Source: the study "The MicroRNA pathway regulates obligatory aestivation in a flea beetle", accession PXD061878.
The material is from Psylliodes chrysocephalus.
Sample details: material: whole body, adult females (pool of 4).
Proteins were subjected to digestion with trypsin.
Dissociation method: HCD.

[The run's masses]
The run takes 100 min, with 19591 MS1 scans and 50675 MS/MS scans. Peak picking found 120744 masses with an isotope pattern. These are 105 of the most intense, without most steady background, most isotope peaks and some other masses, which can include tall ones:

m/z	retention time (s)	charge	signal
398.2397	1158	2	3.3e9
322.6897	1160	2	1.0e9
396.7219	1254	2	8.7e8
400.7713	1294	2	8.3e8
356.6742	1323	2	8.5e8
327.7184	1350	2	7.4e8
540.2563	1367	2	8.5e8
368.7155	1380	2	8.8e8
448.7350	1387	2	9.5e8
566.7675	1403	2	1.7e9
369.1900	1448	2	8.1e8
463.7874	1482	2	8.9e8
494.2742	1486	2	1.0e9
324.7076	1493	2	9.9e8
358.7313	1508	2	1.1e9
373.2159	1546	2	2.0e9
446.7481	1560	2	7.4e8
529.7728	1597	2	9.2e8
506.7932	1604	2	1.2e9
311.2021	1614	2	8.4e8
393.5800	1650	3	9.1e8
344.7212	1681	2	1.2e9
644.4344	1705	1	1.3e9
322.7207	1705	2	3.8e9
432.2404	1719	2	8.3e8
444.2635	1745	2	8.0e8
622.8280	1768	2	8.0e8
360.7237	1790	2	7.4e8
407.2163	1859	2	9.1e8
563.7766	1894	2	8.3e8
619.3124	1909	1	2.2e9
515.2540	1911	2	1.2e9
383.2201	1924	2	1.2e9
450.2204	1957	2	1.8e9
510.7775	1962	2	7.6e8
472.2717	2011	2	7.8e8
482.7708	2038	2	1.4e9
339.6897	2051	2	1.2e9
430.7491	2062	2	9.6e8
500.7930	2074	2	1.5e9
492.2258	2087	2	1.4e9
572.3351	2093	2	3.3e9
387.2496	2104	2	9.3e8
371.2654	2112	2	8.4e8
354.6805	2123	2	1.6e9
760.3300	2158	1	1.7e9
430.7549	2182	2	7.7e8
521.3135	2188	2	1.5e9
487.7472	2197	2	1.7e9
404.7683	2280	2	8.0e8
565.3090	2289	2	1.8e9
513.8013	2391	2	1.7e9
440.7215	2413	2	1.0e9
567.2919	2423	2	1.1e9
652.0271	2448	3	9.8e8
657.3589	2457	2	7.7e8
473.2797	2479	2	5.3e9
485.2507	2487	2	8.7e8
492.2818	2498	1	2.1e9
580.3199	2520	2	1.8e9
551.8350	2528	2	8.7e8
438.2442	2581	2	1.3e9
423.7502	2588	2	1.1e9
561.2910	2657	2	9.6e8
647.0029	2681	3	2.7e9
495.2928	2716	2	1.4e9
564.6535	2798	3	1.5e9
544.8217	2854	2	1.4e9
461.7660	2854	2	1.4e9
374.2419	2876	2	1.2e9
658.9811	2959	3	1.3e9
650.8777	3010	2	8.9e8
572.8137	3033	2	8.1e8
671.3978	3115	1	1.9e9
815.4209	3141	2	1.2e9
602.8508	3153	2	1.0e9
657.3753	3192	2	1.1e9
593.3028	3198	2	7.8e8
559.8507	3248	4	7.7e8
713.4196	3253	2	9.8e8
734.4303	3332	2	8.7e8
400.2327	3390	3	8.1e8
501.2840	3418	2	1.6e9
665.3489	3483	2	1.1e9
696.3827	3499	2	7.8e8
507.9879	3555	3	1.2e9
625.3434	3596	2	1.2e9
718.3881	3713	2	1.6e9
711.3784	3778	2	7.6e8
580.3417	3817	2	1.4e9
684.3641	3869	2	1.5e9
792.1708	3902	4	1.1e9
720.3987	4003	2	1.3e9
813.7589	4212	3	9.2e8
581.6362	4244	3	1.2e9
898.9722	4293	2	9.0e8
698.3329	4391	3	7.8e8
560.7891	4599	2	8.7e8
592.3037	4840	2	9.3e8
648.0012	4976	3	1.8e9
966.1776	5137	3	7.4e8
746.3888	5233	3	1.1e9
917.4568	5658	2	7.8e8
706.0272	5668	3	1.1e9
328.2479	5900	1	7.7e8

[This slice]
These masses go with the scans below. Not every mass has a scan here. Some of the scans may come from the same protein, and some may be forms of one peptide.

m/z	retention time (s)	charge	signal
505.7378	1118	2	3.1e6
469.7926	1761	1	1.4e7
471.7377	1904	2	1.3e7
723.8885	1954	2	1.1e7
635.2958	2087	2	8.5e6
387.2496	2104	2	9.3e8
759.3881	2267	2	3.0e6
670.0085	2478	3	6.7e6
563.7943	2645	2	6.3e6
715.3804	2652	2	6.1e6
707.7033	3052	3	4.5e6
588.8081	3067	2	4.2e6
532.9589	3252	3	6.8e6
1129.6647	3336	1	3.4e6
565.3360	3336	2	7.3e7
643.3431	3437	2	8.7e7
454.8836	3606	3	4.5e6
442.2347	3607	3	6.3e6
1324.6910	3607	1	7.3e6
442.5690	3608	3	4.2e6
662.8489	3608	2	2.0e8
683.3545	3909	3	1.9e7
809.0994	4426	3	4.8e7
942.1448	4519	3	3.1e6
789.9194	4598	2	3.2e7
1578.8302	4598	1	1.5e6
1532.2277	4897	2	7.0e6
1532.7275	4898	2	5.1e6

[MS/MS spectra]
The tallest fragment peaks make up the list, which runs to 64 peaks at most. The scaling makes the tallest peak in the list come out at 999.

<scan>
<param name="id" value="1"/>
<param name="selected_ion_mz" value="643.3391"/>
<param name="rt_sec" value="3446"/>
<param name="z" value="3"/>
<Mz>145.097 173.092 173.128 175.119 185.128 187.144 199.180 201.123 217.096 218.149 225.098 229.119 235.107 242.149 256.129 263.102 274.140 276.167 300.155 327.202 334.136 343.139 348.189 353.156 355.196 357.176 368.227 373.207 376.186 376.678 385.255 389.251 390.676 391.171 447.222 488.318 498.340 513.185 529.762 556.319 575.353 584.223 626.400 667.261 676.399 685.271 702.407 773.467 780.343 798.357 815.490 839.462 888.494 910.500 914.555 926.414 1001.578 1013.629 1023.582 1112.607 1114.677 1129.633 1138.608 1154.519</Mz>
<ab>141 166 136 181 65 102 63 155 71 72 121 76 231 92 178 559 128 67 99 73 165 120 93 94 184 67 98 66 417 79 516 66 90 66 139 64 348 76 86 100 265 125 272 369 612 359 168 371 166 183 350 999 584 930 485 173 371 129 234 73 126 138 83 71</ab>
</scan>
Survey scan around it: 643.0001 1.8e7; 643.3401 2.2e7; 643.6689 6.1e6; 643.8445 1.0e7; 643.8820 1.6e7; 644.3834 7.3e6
ID: SHQC[Carbamidomethyl]ATIQLDFQLPIR isolated at M+1
Confidence: 0.90
Alternatives: none in contention
Peak assignments:
y7 888.494
y3 385.255
int. LDF 376.186
y6 773.467
y8 1001.578
b6-H2O 667.261
b6 685.271
y4 498.340
y5 626.400
b7 798.357
y1 175.119
b8 926.414
b7-H2O 780.343
b6-H2O 2+ 334.136
y9 1129.633
b5 584.223
b2 225.098
b6 2+ 343.139
y9-H2O 2+ 556.319
y3-NH3 368.227
b3 353.156
b7-H2O 2+ 390.676
b4 513.185
y9-NH3 1112.607
b10 1154.519
int. QLD 357.176
b7-NH3 2+ 391.171

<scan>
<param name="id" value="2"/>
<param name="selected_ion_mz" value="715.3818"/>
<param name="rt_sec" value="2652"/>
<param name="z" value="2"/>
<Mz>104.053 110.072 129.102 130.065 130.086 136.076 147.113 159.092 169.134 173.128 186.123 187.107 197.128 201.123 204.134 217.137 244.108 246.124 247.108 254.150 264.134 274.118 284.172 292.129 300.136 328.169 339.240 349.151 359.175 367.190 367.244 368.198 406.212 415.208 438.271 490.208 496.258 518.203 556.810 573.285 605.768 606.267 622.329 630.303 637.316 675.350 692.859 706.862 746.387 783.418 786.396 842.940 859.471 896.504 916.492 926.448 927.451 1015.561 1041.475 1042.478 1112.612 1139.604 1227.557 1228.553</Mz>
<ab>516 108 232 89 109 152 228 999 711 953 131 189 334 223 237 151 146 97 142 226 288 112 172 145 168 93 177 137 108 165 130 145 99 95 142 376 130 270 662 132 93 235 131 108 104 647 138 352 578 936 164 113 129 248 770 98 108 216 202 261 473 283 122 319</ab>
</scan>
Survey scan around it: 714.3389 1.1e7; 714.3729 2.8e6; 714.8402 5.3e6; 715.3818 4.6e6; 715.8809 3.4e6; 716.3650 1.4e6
ID: VSMPVGIAPTAMQK
Confidence: 0.99
Alternatives: none in contention
Peak assignments:
y9 916.492
y11 2+ 556.810
y6 675.350
y7 746.387
M immonium 104.053
y11 1112.612
p-NH3 2+ 706.862
y1-H2O 129.102
y1 147.113
int. PVG 254.150
y10 1015.561
b2 187.107
b3-H2O 300.136
int. PVGIA 438.271
y12 2+ 622.329
b5-H2O 496.258
y8 859.471
y1-NH3 130.086
y3 406.212
int. MPV 328.169
Probable second peptide in the scan: QYGWLPISAMHK (2+), giving y2 284.172, b2 292.129, b3 349.151, y5 573.285, y7 783.418, y8 896.504, y10 1139.604

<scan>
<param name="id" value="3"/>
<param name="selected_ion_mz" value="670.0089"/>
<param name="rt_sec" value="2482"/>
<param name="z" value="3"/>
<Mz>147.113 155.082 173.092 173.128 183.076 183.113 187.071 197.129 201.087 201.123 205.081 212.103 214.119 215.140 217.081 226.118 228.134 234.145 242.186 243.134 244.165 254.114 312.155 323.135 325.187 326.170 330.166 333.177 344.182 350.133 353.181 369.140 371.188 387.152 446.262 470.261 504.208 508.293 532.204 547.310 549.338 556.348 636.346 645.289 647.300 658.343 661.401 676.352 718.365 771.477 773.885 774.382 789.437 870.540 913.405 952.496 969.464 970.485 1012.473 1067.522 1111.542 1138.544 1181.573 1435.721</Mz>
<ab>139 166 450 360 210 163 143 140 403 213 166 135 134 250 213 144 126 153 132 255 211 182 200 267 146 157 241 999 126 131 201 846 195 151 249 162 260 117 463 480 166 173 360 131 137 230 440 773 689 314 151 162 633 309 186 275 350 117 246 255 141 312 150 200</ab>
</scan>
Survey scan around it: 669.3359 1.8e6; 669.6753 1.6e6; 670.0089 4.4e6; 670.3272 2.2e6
ID: ISELEPNLVVHESYYSK isolated at M+1
Confidence: 0.99
Alternatives: none in contention
Peak assignments:
y12 2+ 718.365
a2 173.128
y8 1012.473
b3 330.166
b2 201.123
b3-H2O 312.155
y12 1435.721
y7 913.405
b2-H2O 183.113
y13-H2O 2+ isotope 774.382
y2 234.145
y13-H2O 2+ 773.885
int. PNL 325.187
y9 1111.542
y1 147.113
y5 647.300

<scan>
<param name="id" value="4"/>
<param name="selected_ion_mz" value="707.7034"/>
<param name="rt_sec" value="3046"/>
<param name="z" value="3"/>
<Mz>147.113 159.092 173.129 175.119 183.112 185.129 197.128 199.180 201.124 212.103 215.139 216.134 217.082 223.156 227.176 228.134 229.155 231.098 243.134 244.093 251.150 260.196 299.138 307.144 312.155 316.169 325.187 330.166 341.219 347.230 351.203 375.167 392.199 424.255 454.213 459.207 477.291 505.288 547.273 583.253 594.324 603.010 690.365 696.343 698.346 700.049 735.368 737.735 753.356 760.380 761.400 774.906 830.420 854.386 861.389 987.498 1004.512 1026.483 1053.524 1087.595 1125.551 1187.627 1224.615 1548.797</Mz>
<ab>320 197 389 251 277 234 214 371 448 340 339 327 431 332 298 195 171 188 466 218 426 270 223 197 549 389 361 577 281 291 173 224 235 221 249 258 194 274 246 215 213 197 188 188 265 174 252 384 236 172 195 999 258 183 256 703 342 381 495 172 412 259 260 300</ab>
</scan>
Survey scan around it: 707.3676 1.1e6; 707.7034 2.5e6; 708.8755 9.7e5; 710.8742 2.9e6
ID: ISELEPNLVVHESYYSKL isolated at M+1
Confidence: 0.99
Alternatives: none in contention
Peak assignments:
y13 2+ 774.906
b3 330.166
b3-H2O 312.155
b2 201.124
y9 1125.551
a2 173.129
y8 1026.483
int. PNL 325.187
y13 1548.797
y3 347.230
b2-H2O 183.112
y2 260.196
y10 1224.615
int. SELE 459.207
y14-H2O 2+ 830.420
int. PNLV 424.255
y6 760.380

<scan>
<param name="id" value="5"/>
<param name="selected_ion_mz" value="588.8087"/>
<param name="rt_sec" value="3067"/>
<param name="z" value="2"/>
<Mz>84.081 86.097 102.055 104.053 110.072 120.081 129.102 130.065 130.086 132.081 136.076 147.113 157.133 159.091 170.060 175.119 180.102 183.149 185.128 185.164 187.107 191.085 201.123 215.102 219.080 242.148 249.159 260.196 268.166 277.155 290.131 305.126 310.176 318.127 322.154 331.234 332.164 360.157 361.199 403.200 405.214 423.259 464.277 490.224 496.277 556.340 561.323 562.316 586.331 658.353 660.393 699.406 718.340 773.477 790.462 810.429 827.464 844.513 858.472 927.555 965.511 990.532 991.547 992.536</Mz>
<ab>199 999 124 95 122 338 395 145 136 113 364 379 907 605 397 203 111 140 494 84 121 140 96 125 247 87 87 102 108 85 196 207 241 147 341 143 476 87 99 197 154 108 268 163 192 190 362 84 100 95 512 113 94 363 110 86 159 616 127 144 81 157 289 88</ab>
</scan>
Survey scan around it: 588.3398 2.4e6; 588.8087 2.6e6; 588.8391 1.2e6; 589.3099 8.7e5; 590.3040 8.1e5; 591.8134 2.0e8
ID: WYQLYIYK
Confidence: 0.99
Alternatives: none in contention
Peak assignments:
L/I immonium 86.097
W immonium 159.091
y1-H2O 129.102
y1 147.113
Y immonium 136.076
a2 322.154
y2 310.176
K-NH3 immonium 84.081
y6 827.464
y7 990.532
int. YQL 405.214
y1-NH3 130.086
y5 699.406
y3 423.259

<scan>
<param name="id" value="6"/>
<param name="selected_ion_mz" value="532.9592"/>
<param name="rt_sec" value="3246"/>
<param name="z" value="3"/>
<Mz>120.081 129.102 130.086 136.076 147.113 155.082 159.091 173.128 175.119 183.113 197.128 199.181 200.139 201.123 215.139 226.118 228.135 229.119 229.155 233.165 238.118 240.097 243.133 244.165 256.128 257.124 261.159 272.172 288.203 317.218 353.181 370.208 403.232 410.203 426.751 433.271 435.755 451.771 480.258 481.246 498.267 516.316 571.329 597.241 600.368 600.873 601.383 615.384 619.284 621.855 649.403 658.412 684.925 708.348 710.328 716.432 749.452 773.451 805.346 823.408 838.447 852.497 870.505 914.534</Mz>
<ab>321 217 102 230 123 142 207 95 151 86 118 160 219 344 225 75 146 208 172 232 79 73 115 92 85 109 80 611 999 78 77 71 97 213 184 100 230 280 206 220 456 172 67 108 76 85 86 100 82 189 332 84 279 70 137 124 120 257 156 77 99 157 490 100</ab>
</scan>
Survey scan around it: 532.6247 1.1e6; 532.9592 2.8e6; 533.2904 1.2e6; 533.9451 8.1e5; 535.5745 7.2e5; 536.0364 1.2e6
ID: QQIGAPMPGTVIDIR isolated at M+1
Confidence: 0.99
Alternatives: none in contention
Peak assignments:
y2 288.203
y8 870.505
b5 498.267
y7 773.451
y8 2+ 435.755
b5-NH3 481.246
b4-NH3 410.203
b5-H2O 480.258
y8-H2O 2+ 426.751
y4 516.316
y8-H2O 852.497
y1 175.119
y6 716.432
b2 257.124
y5 615.384
y3 403.232
int. PGT 256.128
int. PGT-H2O 238.118
b3-NH3 353.181
b8 823.408
int. GAP 226.118
b2-NH3 240.097
b3 370.208
b7-H2O 708.348

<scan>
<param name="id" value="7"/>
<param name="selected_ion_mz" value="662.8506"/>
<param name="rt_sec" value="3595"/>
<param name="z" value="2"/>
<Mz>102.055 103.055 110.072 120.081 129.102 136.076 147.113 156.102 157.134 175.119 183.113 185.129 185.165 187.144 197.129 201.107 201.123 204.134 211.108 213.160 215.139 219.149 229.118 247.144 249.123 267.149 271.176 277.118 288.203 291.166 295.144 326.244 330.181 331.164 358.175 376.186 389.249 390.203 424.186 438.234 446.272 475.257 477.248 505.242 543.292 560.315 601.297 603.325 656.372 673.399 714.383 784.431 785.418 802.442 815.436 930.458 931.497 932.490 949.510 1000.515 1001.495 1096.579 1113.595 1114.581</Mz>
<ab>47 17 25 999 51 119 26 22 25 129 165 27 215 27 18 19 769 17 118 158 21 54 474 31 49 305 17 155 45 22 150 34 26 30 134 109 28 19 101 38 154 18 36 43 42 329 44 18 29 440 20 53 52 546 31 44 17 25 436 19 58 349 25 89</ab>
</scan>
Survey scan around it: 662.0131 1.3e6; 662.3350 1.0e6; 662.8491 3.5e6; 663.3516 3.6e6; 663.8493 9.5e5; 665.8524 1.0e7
ID: EVFFELNGTLR
Confidence: 0.99
Alternatives: none in contention
Peak assignments:
F immonium 120.081
a2 201.123
y7 802.442
b2 229.118
y6 673.399
y8 949.510
y9 1096.579
y5 560.315
int. FF-CO 267.149
int. FE 277.118
y4 446.272
int. FF 295.144
b3-H2O 358.175
y1 175.119
b2-H2O 211.108
b3 376.186
int. FFE 424.186
int. VF-CO 219.149
y7-H2O 784.431
y7-NH3 785.418
int. FE-CO 249.123
a1 102.055
y2 288.203
b4-H2O 505.242
y5-NH3 543.292
int. VF 247.144
y6-NH3 656.372
y3 389.249
int. TL-CO 187.144
y8-NH3 932.490
int. TL 215.139
int. FEL 390.203
int. TL-H2O 197.129
y8 2+ 475.257
y8-H2O 931.497
y2-NH3 271.176

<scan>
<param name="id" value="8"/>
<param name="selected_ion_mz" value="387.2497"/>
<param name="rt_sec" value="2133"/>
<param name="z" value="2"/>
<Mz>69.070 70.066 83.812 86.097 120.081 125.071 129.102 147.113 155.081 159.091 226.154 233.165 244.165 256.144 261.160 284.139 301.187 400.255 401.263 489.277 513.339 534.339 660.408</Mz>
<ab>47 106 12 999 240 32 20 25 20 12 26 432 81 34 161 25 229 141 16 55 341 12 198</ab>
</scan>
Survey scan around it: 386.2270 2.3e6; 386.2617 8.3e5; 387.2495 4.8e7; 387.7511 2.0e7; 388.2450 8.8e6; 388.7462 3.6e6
ID: IFLVGPK
Confidence: 0.65
Alternatives: LFIVGPK 0.35
The I/L forms fit the peaks equally well.
Peak assignments, assuming the first:
L/I immonium 86.097
a2 233.165
y5 513.339
F immonium 120.081
y3 301.187
y6 660.408
b2 261.160
y4 400.255
P immonium 70.066
y2 244.165
y2-H2O 226.154
y1 147.113
int. GP 155.081
y1-H2O 129.102

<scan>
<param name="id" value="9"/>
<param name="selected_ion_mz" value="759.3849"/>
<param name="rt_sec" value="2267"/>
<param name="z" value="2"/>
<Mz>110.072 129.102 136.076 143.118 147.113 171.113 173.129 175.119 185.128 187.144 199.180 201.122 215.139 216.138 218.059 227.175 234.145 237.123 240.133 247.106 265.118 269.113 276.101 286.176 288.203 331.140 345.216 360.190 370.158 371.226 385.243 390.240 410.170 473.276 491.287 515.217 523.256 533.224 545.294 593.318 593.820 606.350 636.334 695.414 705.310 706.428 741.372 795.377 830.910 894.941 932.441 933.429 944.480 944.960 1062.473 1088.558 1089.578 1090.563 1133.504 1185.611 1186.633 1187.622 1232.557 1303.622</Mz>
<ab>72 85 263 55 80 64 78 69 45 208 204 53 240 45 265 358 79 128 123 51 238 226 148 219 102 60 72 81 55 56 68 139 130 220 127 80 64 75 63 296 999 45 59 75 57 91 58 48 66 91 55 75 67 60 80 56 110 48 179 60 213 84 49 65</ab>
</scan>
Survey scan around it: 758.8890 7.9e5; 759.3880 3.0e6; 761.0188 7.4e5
ID: TLAVAEDLTENGER
Confidence: 0.90
Alternatives: none in contention
Peak assignments:
b2 215.139
b3 286.176
a2 187.144
y10 1133.504
y9 1062.473
y8 933.429
y1 175.119
b4 385.243
y12 1303.622
y6 705.310
y11 1232.557

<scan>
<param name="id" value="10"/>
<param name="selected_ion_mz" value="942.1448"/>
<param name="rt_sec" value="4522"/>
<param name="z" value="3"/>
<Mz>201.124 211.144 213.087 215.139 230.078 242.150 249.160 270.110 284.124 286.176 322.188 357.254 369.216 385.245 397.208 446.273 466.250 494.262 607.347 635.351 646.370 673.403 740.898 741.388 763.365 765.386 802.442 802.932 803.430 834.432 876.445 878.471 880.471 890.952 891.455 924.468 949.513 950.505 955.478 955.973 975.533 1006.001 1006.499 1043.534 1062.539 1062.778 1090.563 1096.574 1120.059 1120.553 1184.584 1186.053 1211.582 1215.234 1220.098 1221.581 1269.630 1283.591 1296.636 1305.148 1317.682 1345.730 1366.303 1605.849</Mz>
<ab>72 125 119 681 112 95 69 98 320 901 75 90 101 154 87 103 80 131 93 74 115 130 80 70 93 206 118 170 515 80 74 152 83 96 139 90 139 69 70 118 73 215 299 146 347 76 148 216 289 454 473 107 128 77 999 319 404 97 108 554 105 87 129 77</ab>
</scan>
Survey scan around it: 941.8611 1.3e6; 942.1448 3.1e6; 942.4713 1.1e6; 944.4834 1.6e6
ID: TLAVAEDLTENGEREVFFELNGTLR isolated at M+1
Confidence: 0.99
Alternatives: none in contention
Peak assignments:
y21 2+ 1220.098
b3 286.176
b2 215.139
y23 2+ 1305.148
y20 2+ 1184.584
y19 2+ isotope 1120.553
y22 2+ 1269.630
y18 2+ 1062.539
y17 2+ isotope 1006.499
y19 2+ 1120.059
y9 1096.574
y17 2+ 1006.001
b4 385.245
b10 1043.534
y15 2+ isotope 891.455
y8 949.513
y6 673.403
y21-NH3 2+ 1211.582
y16 2+ isotope 955.973
y7 802.442
y23-NH3 2+ 1296.636
y4 446.273
y15 2+ 890.952
int. AVA 242.150
y8-H2O 2+ 466.250
y12 2+ 740.898
y16 2+ 955.478

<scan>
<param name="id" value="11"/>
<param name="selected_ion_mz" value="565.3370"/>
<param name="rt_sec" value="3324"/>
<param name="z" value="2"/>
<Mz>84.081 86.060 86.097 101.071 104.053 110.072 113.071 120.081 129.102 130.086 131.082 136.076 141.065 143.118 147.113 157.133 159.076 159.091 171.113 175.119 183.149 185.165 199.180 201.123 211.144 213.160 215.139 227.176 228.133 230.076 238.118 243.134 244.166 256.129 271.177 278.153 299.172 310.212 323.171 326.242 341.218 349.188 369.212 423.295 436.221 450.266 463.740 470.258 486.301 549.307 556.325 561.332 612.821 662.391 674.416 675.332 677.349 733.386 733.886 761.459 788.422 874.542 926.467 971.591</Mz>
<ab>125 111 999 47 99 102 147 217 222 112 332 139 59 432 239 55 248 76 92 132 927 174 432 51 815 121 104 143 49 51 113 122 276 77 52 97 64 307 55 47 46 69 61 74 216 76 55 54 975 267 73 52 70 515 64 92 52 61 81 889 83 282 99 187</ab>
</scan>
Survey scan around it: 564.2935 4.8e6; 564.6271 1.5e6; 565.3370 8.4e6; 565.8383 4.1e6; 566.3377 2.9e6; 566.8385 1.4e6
ID: GTPLVILSAMK
Confidence: 0.99
Alternatives: none in contention
Peak assignments:
L/I immonium 86.097
y9 2+ 486.301
int. PL-CO 183.149
y7 761.459
int. PL 211.144
y6 662.391
int. IL-CO 199.180
a2 131.082
int. PLV 310.212
y8 874.542
y5 549.307
b2 159.076
y1 147.113
y1-H2O 129.102
y4 436.221
y9 971.591
int. LV-CO 185.165
int. IL 227.176
K-NH3 immonium 84.081
int. LV 213.160
b3-H2O 238.118
y1-NH3 130.086
M immonium 104.053
y2 278.153
b3 256.129
b5-H2O 450.266
int. PLVI 423.295
p-H2O 2+ 556.325
y3 349.188
b4 369.212
b2-H2O 141.065
int. LS 201.123
a3 228.133
int. LVI 326.242
a4 341.218

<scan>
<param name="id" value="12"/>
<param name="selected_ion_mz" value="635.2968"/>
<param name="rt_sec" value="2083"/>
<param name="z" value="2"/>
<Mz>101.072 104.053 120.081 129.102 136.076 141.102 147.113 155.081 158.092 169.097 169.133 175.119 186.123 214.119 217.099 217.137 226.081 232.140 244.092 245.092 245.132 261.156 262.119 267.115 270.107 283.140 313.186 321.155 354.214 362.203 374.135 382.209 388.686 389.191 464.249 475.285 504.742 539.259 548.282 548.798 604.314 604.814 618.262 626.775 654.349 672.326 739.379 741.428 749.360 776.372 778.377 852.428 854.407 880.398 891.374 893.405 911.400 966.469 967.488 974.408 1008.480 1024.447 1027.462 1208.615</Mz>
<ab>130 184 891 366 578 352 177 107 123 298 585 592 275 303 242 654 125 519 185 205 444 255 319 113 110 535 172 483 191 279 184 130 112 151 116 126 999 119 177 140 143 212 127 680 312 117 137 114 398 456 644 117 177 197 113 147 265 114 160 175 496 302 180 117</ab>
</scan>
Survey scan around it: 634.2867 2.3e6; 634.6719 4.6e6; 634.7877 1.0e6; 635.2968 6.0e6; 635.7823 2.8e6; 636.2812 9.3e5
ID: FNPGDGAFYGPK
Confidence: 0.90
Alternatives: none in contention
Peak assignments:
y10 2+ 504.742
F immonium 120.081
Y immonium 136.076
y10 1008.480
y1-H2O 129.102
b2 262.119
b2-NH3 245.092
int. DGA 244.092
y1 147.113
y8 854.407
y7 739.379
y4 464.249
int. PGD 270.107

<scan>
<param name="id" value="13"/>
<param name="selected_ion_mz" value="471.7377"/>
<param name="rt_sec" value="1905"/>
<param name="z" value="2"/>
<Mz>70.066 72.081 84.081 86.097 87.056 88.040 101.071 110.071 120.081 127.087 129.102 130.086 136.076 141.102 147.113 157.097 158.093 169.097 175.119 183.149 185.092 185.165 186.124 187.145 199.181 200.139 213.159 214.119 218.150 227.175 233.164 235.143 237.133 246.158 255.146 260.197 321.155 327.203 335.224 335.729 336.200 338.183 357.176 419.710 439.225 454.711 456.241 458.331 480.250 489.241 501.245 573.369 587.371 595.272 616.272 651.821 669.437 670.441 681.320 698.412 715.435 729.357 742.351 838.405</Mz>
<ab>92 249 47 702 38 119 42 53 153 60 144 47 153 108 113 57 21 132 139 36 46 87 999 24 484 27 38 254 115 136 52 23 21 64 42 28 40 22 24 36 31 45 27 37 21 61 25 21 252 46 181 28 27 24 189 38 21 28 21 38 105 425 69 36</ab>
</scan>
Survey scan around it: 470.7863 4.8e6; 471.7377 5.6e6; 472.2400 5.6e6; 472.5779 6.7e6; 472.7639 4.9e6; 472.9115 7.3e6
ID: NVLDYYR
Confidence: 0.99
Alternatives: none in contention
Peak assignments:
a2 186.124
L/I immonium 86.097
y5 729.357
b2 214.119
V immonium 72.081
y4 616.272
y3 501.245
Y immonium 136.076
y1 175.119
D immonium 88.040
int. VL-CO 185.165
y2 338.183
y2-NH3 321.155
int. VL 213.159
a1 87.056
b3 327.203
y1-NH3 158.093

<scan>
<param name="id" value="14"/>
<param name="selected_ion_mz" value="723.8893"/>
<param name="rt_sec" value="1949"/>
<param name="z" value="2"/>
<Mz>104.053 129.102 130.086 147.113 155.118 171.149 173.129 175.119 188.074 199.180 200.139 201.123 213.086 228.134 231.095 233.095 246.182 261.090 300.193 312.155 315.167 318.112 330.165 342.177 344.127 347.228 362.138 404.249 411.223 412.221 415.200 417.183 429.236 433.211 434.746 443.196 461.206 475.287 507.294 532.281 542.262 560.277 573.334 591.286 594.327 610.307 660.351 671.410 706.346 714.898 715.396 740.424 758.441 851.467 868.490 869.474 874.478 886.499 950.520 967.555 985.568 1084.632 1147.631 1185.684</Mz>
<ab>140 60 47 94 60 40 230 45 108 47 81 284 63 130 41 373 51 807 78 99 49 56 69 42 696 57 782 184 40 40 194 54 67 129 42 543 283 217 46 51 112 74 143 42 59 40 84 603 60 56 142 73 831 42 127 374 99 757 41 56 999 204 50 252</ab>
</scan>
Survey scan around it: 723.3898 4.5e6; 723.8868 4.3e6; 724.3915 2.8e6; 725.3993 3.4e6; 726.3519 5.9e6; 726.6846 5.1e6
ID: METVVQSPVAGTVK isolated at M+1
Confidence: 0.99
Alternatives: none in contention
Peak assignments:
y10 985.568
y8 758.441
b2 261.090
b3 362.138
y9 886.499
b3-H2O 344.127
y7 671.410
b4-H2O 443.196
y9-NH3 869.474
a2 233.095
int. TV 201.123
b4 461.206
y12 1185.684
int. TV-CO 173.129
y5 475.287
y11 1084.632
y4 404.249
M immonium 104.053
int. VQ 228.134
a4 433.211
y9-H2O 868.490
b5-H2O 542.262
int. ETV-H2O 312.155
y1 147.113
int. VQ-CO 200.139
int. TVV 300.193
b5 560.277
y8-H2O 740.424
int. ETV 330.165
int. ETVV 429.236
int. ET-H2O 213.086
y1-H2O 129.102
y3 347.228
y10-H2O 967.555
y2 246.182
a5 532.281
int. VQS 315.167
y1-NH3 130.086
y9-H2O 2+ 434.746
int. ET 231.095
int. VQSP 412.221

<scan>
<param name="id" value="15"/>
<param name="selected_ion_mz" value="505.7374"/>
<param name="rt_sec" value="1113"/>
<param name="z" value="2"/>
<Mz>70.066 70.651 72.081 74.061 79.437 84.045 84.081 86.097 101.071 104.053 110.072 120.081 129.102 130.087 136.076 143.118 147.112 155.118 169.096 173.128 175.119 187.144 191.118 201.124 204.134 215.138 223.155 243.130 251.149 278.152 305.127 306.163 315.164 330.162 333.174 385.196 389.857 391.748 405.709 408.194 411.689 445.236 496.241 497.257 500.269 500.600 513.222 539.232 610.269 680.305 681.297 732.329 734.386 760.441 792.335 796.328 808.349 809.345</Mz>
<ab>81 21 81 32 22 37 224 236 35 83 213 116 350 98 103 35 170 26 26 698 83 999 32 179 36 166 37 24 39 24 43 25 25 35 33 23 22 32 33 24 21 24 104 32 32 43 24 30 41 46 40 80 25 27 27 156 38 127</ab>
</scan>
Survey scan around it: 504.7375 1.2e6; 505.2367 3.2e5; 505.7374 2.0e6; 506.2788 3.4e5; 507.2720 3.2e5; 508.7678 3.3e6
ID: TIDAAM[Oxidation]NMK
Confidence: 0.80
Alternatives: TIDAAMNM[Oxidation]K 0.15
Same sequence; the site is what is uncertain.
Peak assignments, assuming the first:
a2 187.144
y1-H2O 129.102
L/I immonium 86.097
K-NH3 immonium 84.081
y1 147.112
b2 215.138
y7 796.328
y1-NH3 130.087
M immonium 104.053
y7-CH4SO 732.329
y5 610.269
y6 681.297
b3 330.162
a1 74.061
y4 539.232
y2 278.152

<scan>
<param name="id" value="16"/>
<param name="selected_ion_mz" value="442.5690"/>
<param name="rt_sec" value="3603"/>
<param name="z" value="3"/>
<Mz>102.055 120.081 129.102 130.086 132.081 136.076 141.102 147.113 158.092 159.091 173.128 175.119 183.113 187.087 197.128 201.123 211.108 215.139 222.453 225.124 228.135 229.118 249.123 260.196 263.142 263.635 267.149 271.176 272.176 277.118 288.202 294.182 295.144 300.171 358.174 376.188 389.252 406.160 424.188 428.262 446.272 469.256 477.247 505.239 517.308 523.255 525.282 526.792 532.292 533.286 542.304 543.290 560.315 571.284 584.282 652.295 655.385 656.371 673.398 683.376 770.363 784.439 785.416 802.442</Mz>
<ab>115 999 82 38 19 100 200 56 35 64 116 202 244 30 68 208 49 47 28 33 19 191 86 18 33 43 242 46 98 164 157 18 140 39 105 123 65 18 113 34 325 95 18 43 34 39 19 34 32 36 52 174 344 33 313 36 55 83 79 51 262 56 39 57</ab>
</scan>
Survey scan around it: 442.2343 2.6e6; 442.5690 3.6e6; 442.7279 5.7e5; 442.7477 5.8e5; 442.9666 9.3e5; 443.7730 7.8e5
ID: EVFFELNGTLR isolated at M+1
Confidence: 0.99
Alternatives: none in contention
Peak assignments:
F immonium 120.081
y5 560.315
y4 446.272
int. FF-CO 267.149
a2 201.123
y1 175.119
b2 229.118
y5-NH3 543.290
int. FE 277.118
y2 288.202
int. FF 295.144
b3 376.188
a1 102.055
int. FFE 424.188
b3-H2O 358.174
int. FE-CO 249.123
y6-NH3 656.371
y6 673.398
int. TL-H2O 197.128
y3 389.252
y7 802.442
y7-H2O 784.439
y6-H2O 655.385
y5-H2O 542.304
b2-H2O 211.108
int. TL 215.139
y2-NH3 271.176
b4-H2O 505.239
b4 523.255
y7-NH3 785.416
b5 652.295
y1-NH3 158.092
y4-H2O 428.262
int. LN 228.135

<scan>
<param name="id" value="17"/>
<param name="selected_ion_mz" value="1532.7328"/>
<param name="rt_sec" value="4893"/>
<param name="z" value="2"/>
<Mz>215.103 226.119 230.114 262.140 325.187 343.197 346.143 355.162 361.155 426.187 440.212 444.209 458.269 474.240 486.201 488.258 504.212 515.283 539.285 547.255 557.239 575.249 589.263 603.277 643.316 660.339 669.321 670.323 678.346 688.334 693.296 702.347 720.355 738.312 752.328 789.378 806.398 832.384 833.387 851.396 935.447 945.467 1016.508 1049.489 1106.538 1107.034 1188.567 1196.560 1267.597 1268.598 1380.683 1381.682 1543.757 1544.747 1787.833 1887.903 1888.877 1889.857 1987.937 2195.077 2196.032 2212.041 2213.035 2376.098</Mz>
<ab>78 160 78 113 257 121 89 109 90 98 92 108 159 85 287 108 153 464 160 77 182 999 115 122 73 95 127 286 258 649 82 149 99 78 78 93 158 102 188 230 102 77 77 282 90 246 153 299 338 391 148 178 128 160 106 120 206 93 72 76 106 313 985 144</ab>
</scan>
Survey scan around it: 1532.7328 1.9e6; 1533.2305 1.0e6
ID: DVMSAALYPQVTN[Deamidated]EYLAFNEQYGPVDK isolated at M+1
Confidence: 0.90
Alternatives: none in contention
Peak assignments:
b6 575.249
y19 2213.035
b7 688.334
y5 515.283
y11 isotope 1268.598
y11 1267.597
y10 1196.560
b5-H2O 486.201
b7-H2O 670.323
y9 1049.489
y6 678.346
int. PQV 325.187
y19 2+ 1107.034
b8 851.396
y16 1888.877
b8-H2O 833.387
b6-H2O 557.239
y12 isotope 1381.682
int. PQ 226.119
y7 806.398
b5 504.212
y20 2+ 1188.567
y12 1380.683
y20 2376.098
y13 1543.757
y3-H2O 343.197
y2 262.140
int. QVTN[Deamidated] 444.209
y15 1787.833
y19-NH3 2196.032
y8 935.447
y6-H2O 660.339
y7-NH3 789.378
int. MSAA 361.155
b3 346.143
int. SAA 230.114
b2 215.103
a6 547.255
y17 1987.937

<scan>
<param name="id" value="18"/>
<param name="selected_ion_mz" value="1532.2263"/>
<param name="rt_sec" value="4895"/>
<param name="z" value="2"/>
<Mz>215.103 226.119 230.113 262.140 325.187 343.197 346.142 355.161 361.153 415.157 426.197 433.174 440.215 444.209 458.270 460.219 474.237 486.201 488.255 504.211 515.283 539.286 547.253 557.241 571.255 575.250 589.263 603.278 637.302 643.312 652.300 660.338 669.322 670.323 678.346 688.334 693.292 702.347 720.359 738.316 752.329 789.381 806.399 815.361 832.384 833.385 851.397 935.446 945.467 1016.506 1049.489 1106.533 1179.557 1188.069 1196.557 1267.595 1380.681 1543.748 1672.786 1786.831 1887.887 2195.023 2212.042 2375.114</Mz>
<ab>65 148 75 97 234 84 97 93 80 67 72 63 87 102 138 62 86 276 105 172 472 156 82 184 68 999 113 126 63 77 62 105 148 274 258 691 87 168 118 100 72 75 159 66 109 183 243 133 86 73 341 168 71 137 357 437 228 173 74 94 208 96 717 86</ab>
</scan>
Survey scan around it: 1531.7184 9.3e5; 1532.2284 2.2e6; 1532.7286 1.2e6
ID: DVMSAALYPQVTNEYLAFNEQYGPVDK isolated at M+1
Confidence: 0.99
Alternatives: none in contention
Peak assignments:
b6 575.250
y19 2212.042
b7 688.334
y5 515.283
y11 1267.595
y10 1196.557
y9 1049.489
b5-H2O 486.201
b7-H2O 670.323
y6 678.346
b8 851.397
int. PQV 325.187
y12 1380.681
y16 1887.887
b6-H2O 557.241
b8-H2O 833.385
y13 1543.748
b5 504.211
y19 2+ 1106.533
y7 806.399
int. PQ 226.119
int. PQVTNE 669.322
y20 2+ 1188.069
y8 935.446
y6-H2O 660.338
int. VTNE 444.209
y2 262.140
b3 346.142
y19-NH3 2195.023
y15 1786.831
y20 2375.114
y3-H2O 343.197
a6 547.253
int. MSAA 361.153
int. SAA 230.113
y7-NH3 789.381
y14 1672.786
y20-NH3 2+ 1179.557
b2 215.103
b4 433.174

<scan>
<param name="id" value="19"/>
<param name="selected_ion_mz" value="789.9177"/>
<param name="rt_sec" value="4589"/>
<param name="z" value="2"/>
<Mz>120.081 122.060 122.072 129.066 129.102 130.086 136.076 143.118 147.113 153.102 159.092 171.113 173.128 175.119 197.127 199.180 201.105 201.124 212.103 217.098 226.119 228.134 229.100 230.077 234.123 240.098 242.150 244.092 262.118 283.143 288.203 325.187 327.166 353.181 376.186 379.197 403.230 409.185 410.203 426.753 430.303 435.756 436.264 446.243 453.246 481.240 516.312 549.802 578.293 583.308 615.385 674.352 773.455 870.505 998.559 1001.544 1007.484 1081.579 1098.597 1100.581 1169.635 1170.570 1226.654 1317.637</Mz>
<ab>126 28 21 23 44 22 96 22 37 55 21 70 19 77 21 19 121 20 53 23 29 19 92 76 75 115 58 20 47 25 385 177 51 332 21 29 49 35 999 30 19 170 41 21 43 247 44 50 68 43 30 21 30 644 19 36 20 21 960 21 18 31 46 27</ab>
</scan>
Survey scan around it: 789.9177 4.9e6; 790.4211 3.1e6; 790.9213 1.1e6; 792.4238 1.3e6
ID: [Gln->pyro-Glu]-QQIGAPMPGTVIDIR
Confidence: 0.99
Alternatives: none in contention
Peak assignments:
b4 410.203
y10 1098.597
y8 870.505
y2 288.203
b3 353.181
b5 481.240
a3 325.187
y8 2+ 435.756
int. PM-CO 201.105
b2 240.098
int. PM 229.100
y1 175.119
int. IG 171.113
b6 578.293
int. QI 242.150
a2 212.103
y10 2+ 549.802
y3 403.230
y12 1226.654
y4 516.312
int. PGTVID 583.308
a5 453.246
y9 1001.544
y8-H2O 2+ 426.753
y5 615.385
y7 773.455
int. GAP 226.119
int. GA 129.066
int. IG-CO 143.118
y10-NH3 1081.579
int. TV 201.124
int. TV-CO 173.128
y11 1169.635

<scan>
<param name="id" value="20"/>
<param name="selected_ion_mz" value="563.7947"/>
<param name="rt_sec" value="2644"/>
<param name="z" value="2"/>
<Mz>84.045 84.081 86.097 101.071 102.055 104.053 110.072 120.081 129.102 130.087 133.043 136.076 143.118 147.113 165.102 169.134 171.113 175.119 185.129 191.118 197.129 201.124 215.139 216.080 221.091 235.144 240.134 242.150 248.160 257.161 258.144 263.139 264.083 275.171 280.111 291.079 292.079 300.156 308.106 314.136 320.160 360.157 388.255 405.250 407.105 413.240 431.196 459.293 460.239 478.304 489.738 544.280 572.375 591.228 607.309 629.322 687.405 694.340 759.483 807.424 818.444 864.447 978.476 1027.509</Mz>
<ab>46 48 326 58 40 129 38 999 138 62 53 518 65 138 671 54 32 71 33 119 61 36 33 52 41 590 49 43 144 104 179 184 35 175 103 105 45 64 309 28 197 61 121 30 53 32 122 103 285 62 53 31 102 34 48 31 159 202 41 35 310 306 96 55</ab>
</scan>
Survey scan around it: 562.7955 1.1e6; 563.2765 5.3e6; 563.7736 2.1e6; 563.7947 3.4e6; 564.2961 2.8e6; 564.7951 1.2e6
ID: VYGISFPDTK
Confidence: 0.99
Alternatives: none in contention
Peak assignments:
F immonium 120.081
a2 235.144
Y immonium 136.076
L/I immonium 86.097
y8 864.447
y4 460.239
y6 694.340
b3 320.160
b2 263.139
int. GIS 258.144
y2 248.160
y1-H2O 129.102
y1 147.113
int. GI-CO 143.118
y1-NH3 130.087
int. FPD 360.157
y9 1027.509
int. GIS-H2O 240.134
K-NH3 immonium 84.081
y5 607.309
int. YG 221.091
int. IS 201.124
y7 807.424
int. GI 171.113
int. PDT 314.136

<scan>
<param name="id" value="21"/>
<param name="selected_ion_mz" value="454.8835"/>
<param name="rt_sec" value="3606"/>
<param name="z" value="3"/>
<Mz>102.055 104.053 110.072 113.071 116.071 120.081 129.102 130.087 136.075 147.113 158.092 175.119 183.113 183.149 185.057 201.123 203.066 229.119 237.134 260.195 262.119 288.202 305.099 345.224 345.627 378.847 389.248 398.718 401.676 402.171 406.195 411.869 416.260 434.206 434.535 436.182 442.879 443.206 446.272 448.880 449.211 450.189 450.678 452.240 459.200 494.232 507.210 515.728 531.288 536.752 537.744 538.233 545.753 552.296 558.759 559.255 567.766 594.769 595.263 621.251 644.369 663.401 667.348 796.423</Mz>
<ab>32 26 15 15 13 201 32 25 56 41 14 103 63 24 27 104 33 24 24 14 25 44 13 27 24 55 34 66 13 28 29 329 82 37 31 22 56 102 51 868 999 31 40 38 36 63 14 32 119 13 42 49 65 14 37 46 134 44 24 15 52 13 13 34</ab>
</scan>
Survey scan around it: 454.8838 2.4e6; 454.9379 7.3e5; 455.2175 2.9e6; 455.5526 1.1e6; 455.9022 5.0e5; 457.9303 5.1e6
ID: EVFFELNGTLR and a calcium ion in place of two protons (+37.947 Da), position not fixed by the fragments
Confidence: 0.50
Alternatives: none in contention
Peak assignments:
p-NH3 3+ 449.211
p-H2O 3+ 448.880
y10 3+ 411.869
F immonium 120.081
y9 2+ 567.766
a2 201.123
y1 175.119
y8 2+ 494.232
y9 3+ 378.847
y4 446.272
y9-NH3 2+ 559.255
y2 288.202
y9-H2O 2+ 558.759
y3 389.248
a1 102.055
b2 229.119
y1-NH3 158.092

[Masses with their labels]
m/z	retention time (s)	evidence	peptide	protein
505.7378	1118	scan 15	TIDAAM[Oxidation]NMK (site uncertain)	Pyruvate carboxylase (A0A9P0CYZ9)
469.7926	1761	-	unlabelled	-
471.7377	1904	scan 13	NVLDYYR	(S)-2-hydroxy-acid oxidase (A0A9P0G381)
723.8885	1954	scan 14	METVVQSPVAGTVK isolated at M+1	Pyruvate carboxylase (A0A9P0CYZ9)
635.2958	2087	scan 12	FNPGDGAFYGPK	threonine--tRNA ligase (A0A9P0CRA3)
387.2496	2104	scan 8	IFLVGPK (I or L uncertain)	Pyruvate carboxylase (A0A9P0CYZ9)
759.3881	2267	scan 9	TLAVAEDLTENGER	Pyruvate carboxylase (A0A9P0CYZ9)
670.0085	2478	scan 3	ISELEPNLVVHESYYSK isolated at M+1	(S)-2-hydroxy-acid oxidase (A0A9P0G381)
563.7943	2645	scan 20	VYGISFPDTK	threonine--tRNA ligase (A0A9P0CRA3)
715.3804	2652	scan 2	VSMPVGIAPTAMQK	(S)-2-hydroxy-acid oxidase (A0A9P0G381)
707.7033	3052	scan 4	ISELEPNLVVHESYYSKL isolated at M+1	(S)-2-hydroxy-acid oxidase (A0A9P0G381)
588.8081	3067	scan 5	WYQLYIYK	(S)-2-hydroxy-acid oxidase (A0A9P0G381)
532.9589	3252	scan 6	QQIGAPMPGTVIDIR isolated at M+1	Pyruvate carboxylase (A0A9P0CYZ9)
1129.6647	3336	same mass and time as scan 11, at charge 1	GTPLVILSAMK	Pyruvate carboxylase (A0A9P0CYZ9)
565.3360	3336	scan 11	GTPLVILSAMK	Pyruvate carboxylase (A0A9P0CYZ9)
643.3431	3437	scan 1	SHQC[Carbamidomethyl]ATIQLDFQLPIR isolated at M+1	threonine--tRNA ligase (A0A9P0CRA3)
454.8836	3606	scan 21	EVFFELNGTLR, carrying a calcium ion in place of two protons (+37.947 Da) at an undetermined site (only a guess)	Pyruvate carboxylase (A0A9P0CYZ9), if the peptide is right
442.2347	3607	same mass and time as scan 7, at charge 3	EVFFELNGTLR	Pyruvate carboxylase (A0A9P0CYZ9)
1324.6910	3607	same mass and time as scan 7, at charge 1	EVFFELNGTLR	Pyruvate carboxylase (A0A9P0CYZ9)
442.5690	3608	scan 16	EVFFELNGTLR isolated at M+1	Pyruvate carboxylase (A0A9P0CYZ9)
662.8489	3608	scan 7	EVFFELNGTLR	Pyruvate carboxylase (A0A9P0CYZ9)
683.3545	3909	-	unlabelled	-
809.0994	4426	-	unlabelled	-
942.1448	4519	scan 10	TLAVAEDLTENGEREVFFELNGTLR isolated at M+1	Pyruvate carboxylase (A0A9P0CYZ9)
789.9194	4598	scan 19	[Gln->pyro-Glu]-QQIGAPMPGTVIDIR	Pyruvate carboxylase (A0A9P0CYZ9)
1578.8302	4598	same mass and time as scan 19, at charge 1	[Gln->pyro-Glu]-QQIGAPMPGTVIDIR	Pyruvate carboxylase (A0A9P0CYZ9)
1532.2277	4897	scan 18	DVMSAALYPQVTNEYLAFNEQYGPVDK isolated at M+1	Pyruvate carboxylase (A0A9P0CYZ9)
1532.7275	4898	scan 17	DVMSAALYPQVTN[Deamidated]EYLAFNEQYGPVDK isolated at M+1	Pyruvate carboxylase (A0A9P0CYZ9)

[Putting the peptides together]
- Scans 1, 12 and 20: 3 peptides of threonine--tRNA ligase (PSYICH_LOCUS6864, A0A9P0CRA3). These scans cover residues 283-292, 518-529 and 541-556 of its 707 residues.
- Scans 2, 3, 4, 5 and 13: 5 peptides of (S)-2-hydroxy-acid oxidase (PSYICH_LOCUS1715, A0A9P0G381). These scans cover residues 21-27, 70-83, 127-134 and 349-366 of its 366 residues.
- Scans 6, 7, 8, 9, 10, 11, 14, 15, 16, 17, 18 and 19: 9 peptides of Pyruvate carboxylase (PSYICH_LOCUS11609, A0A9P0CYZ9). These scans cover residues 1011-1037, 1042-1048, 1067-1091, 1116-1130 and 1140-1173 of its 1184 residues. Scan 21 may belong here too.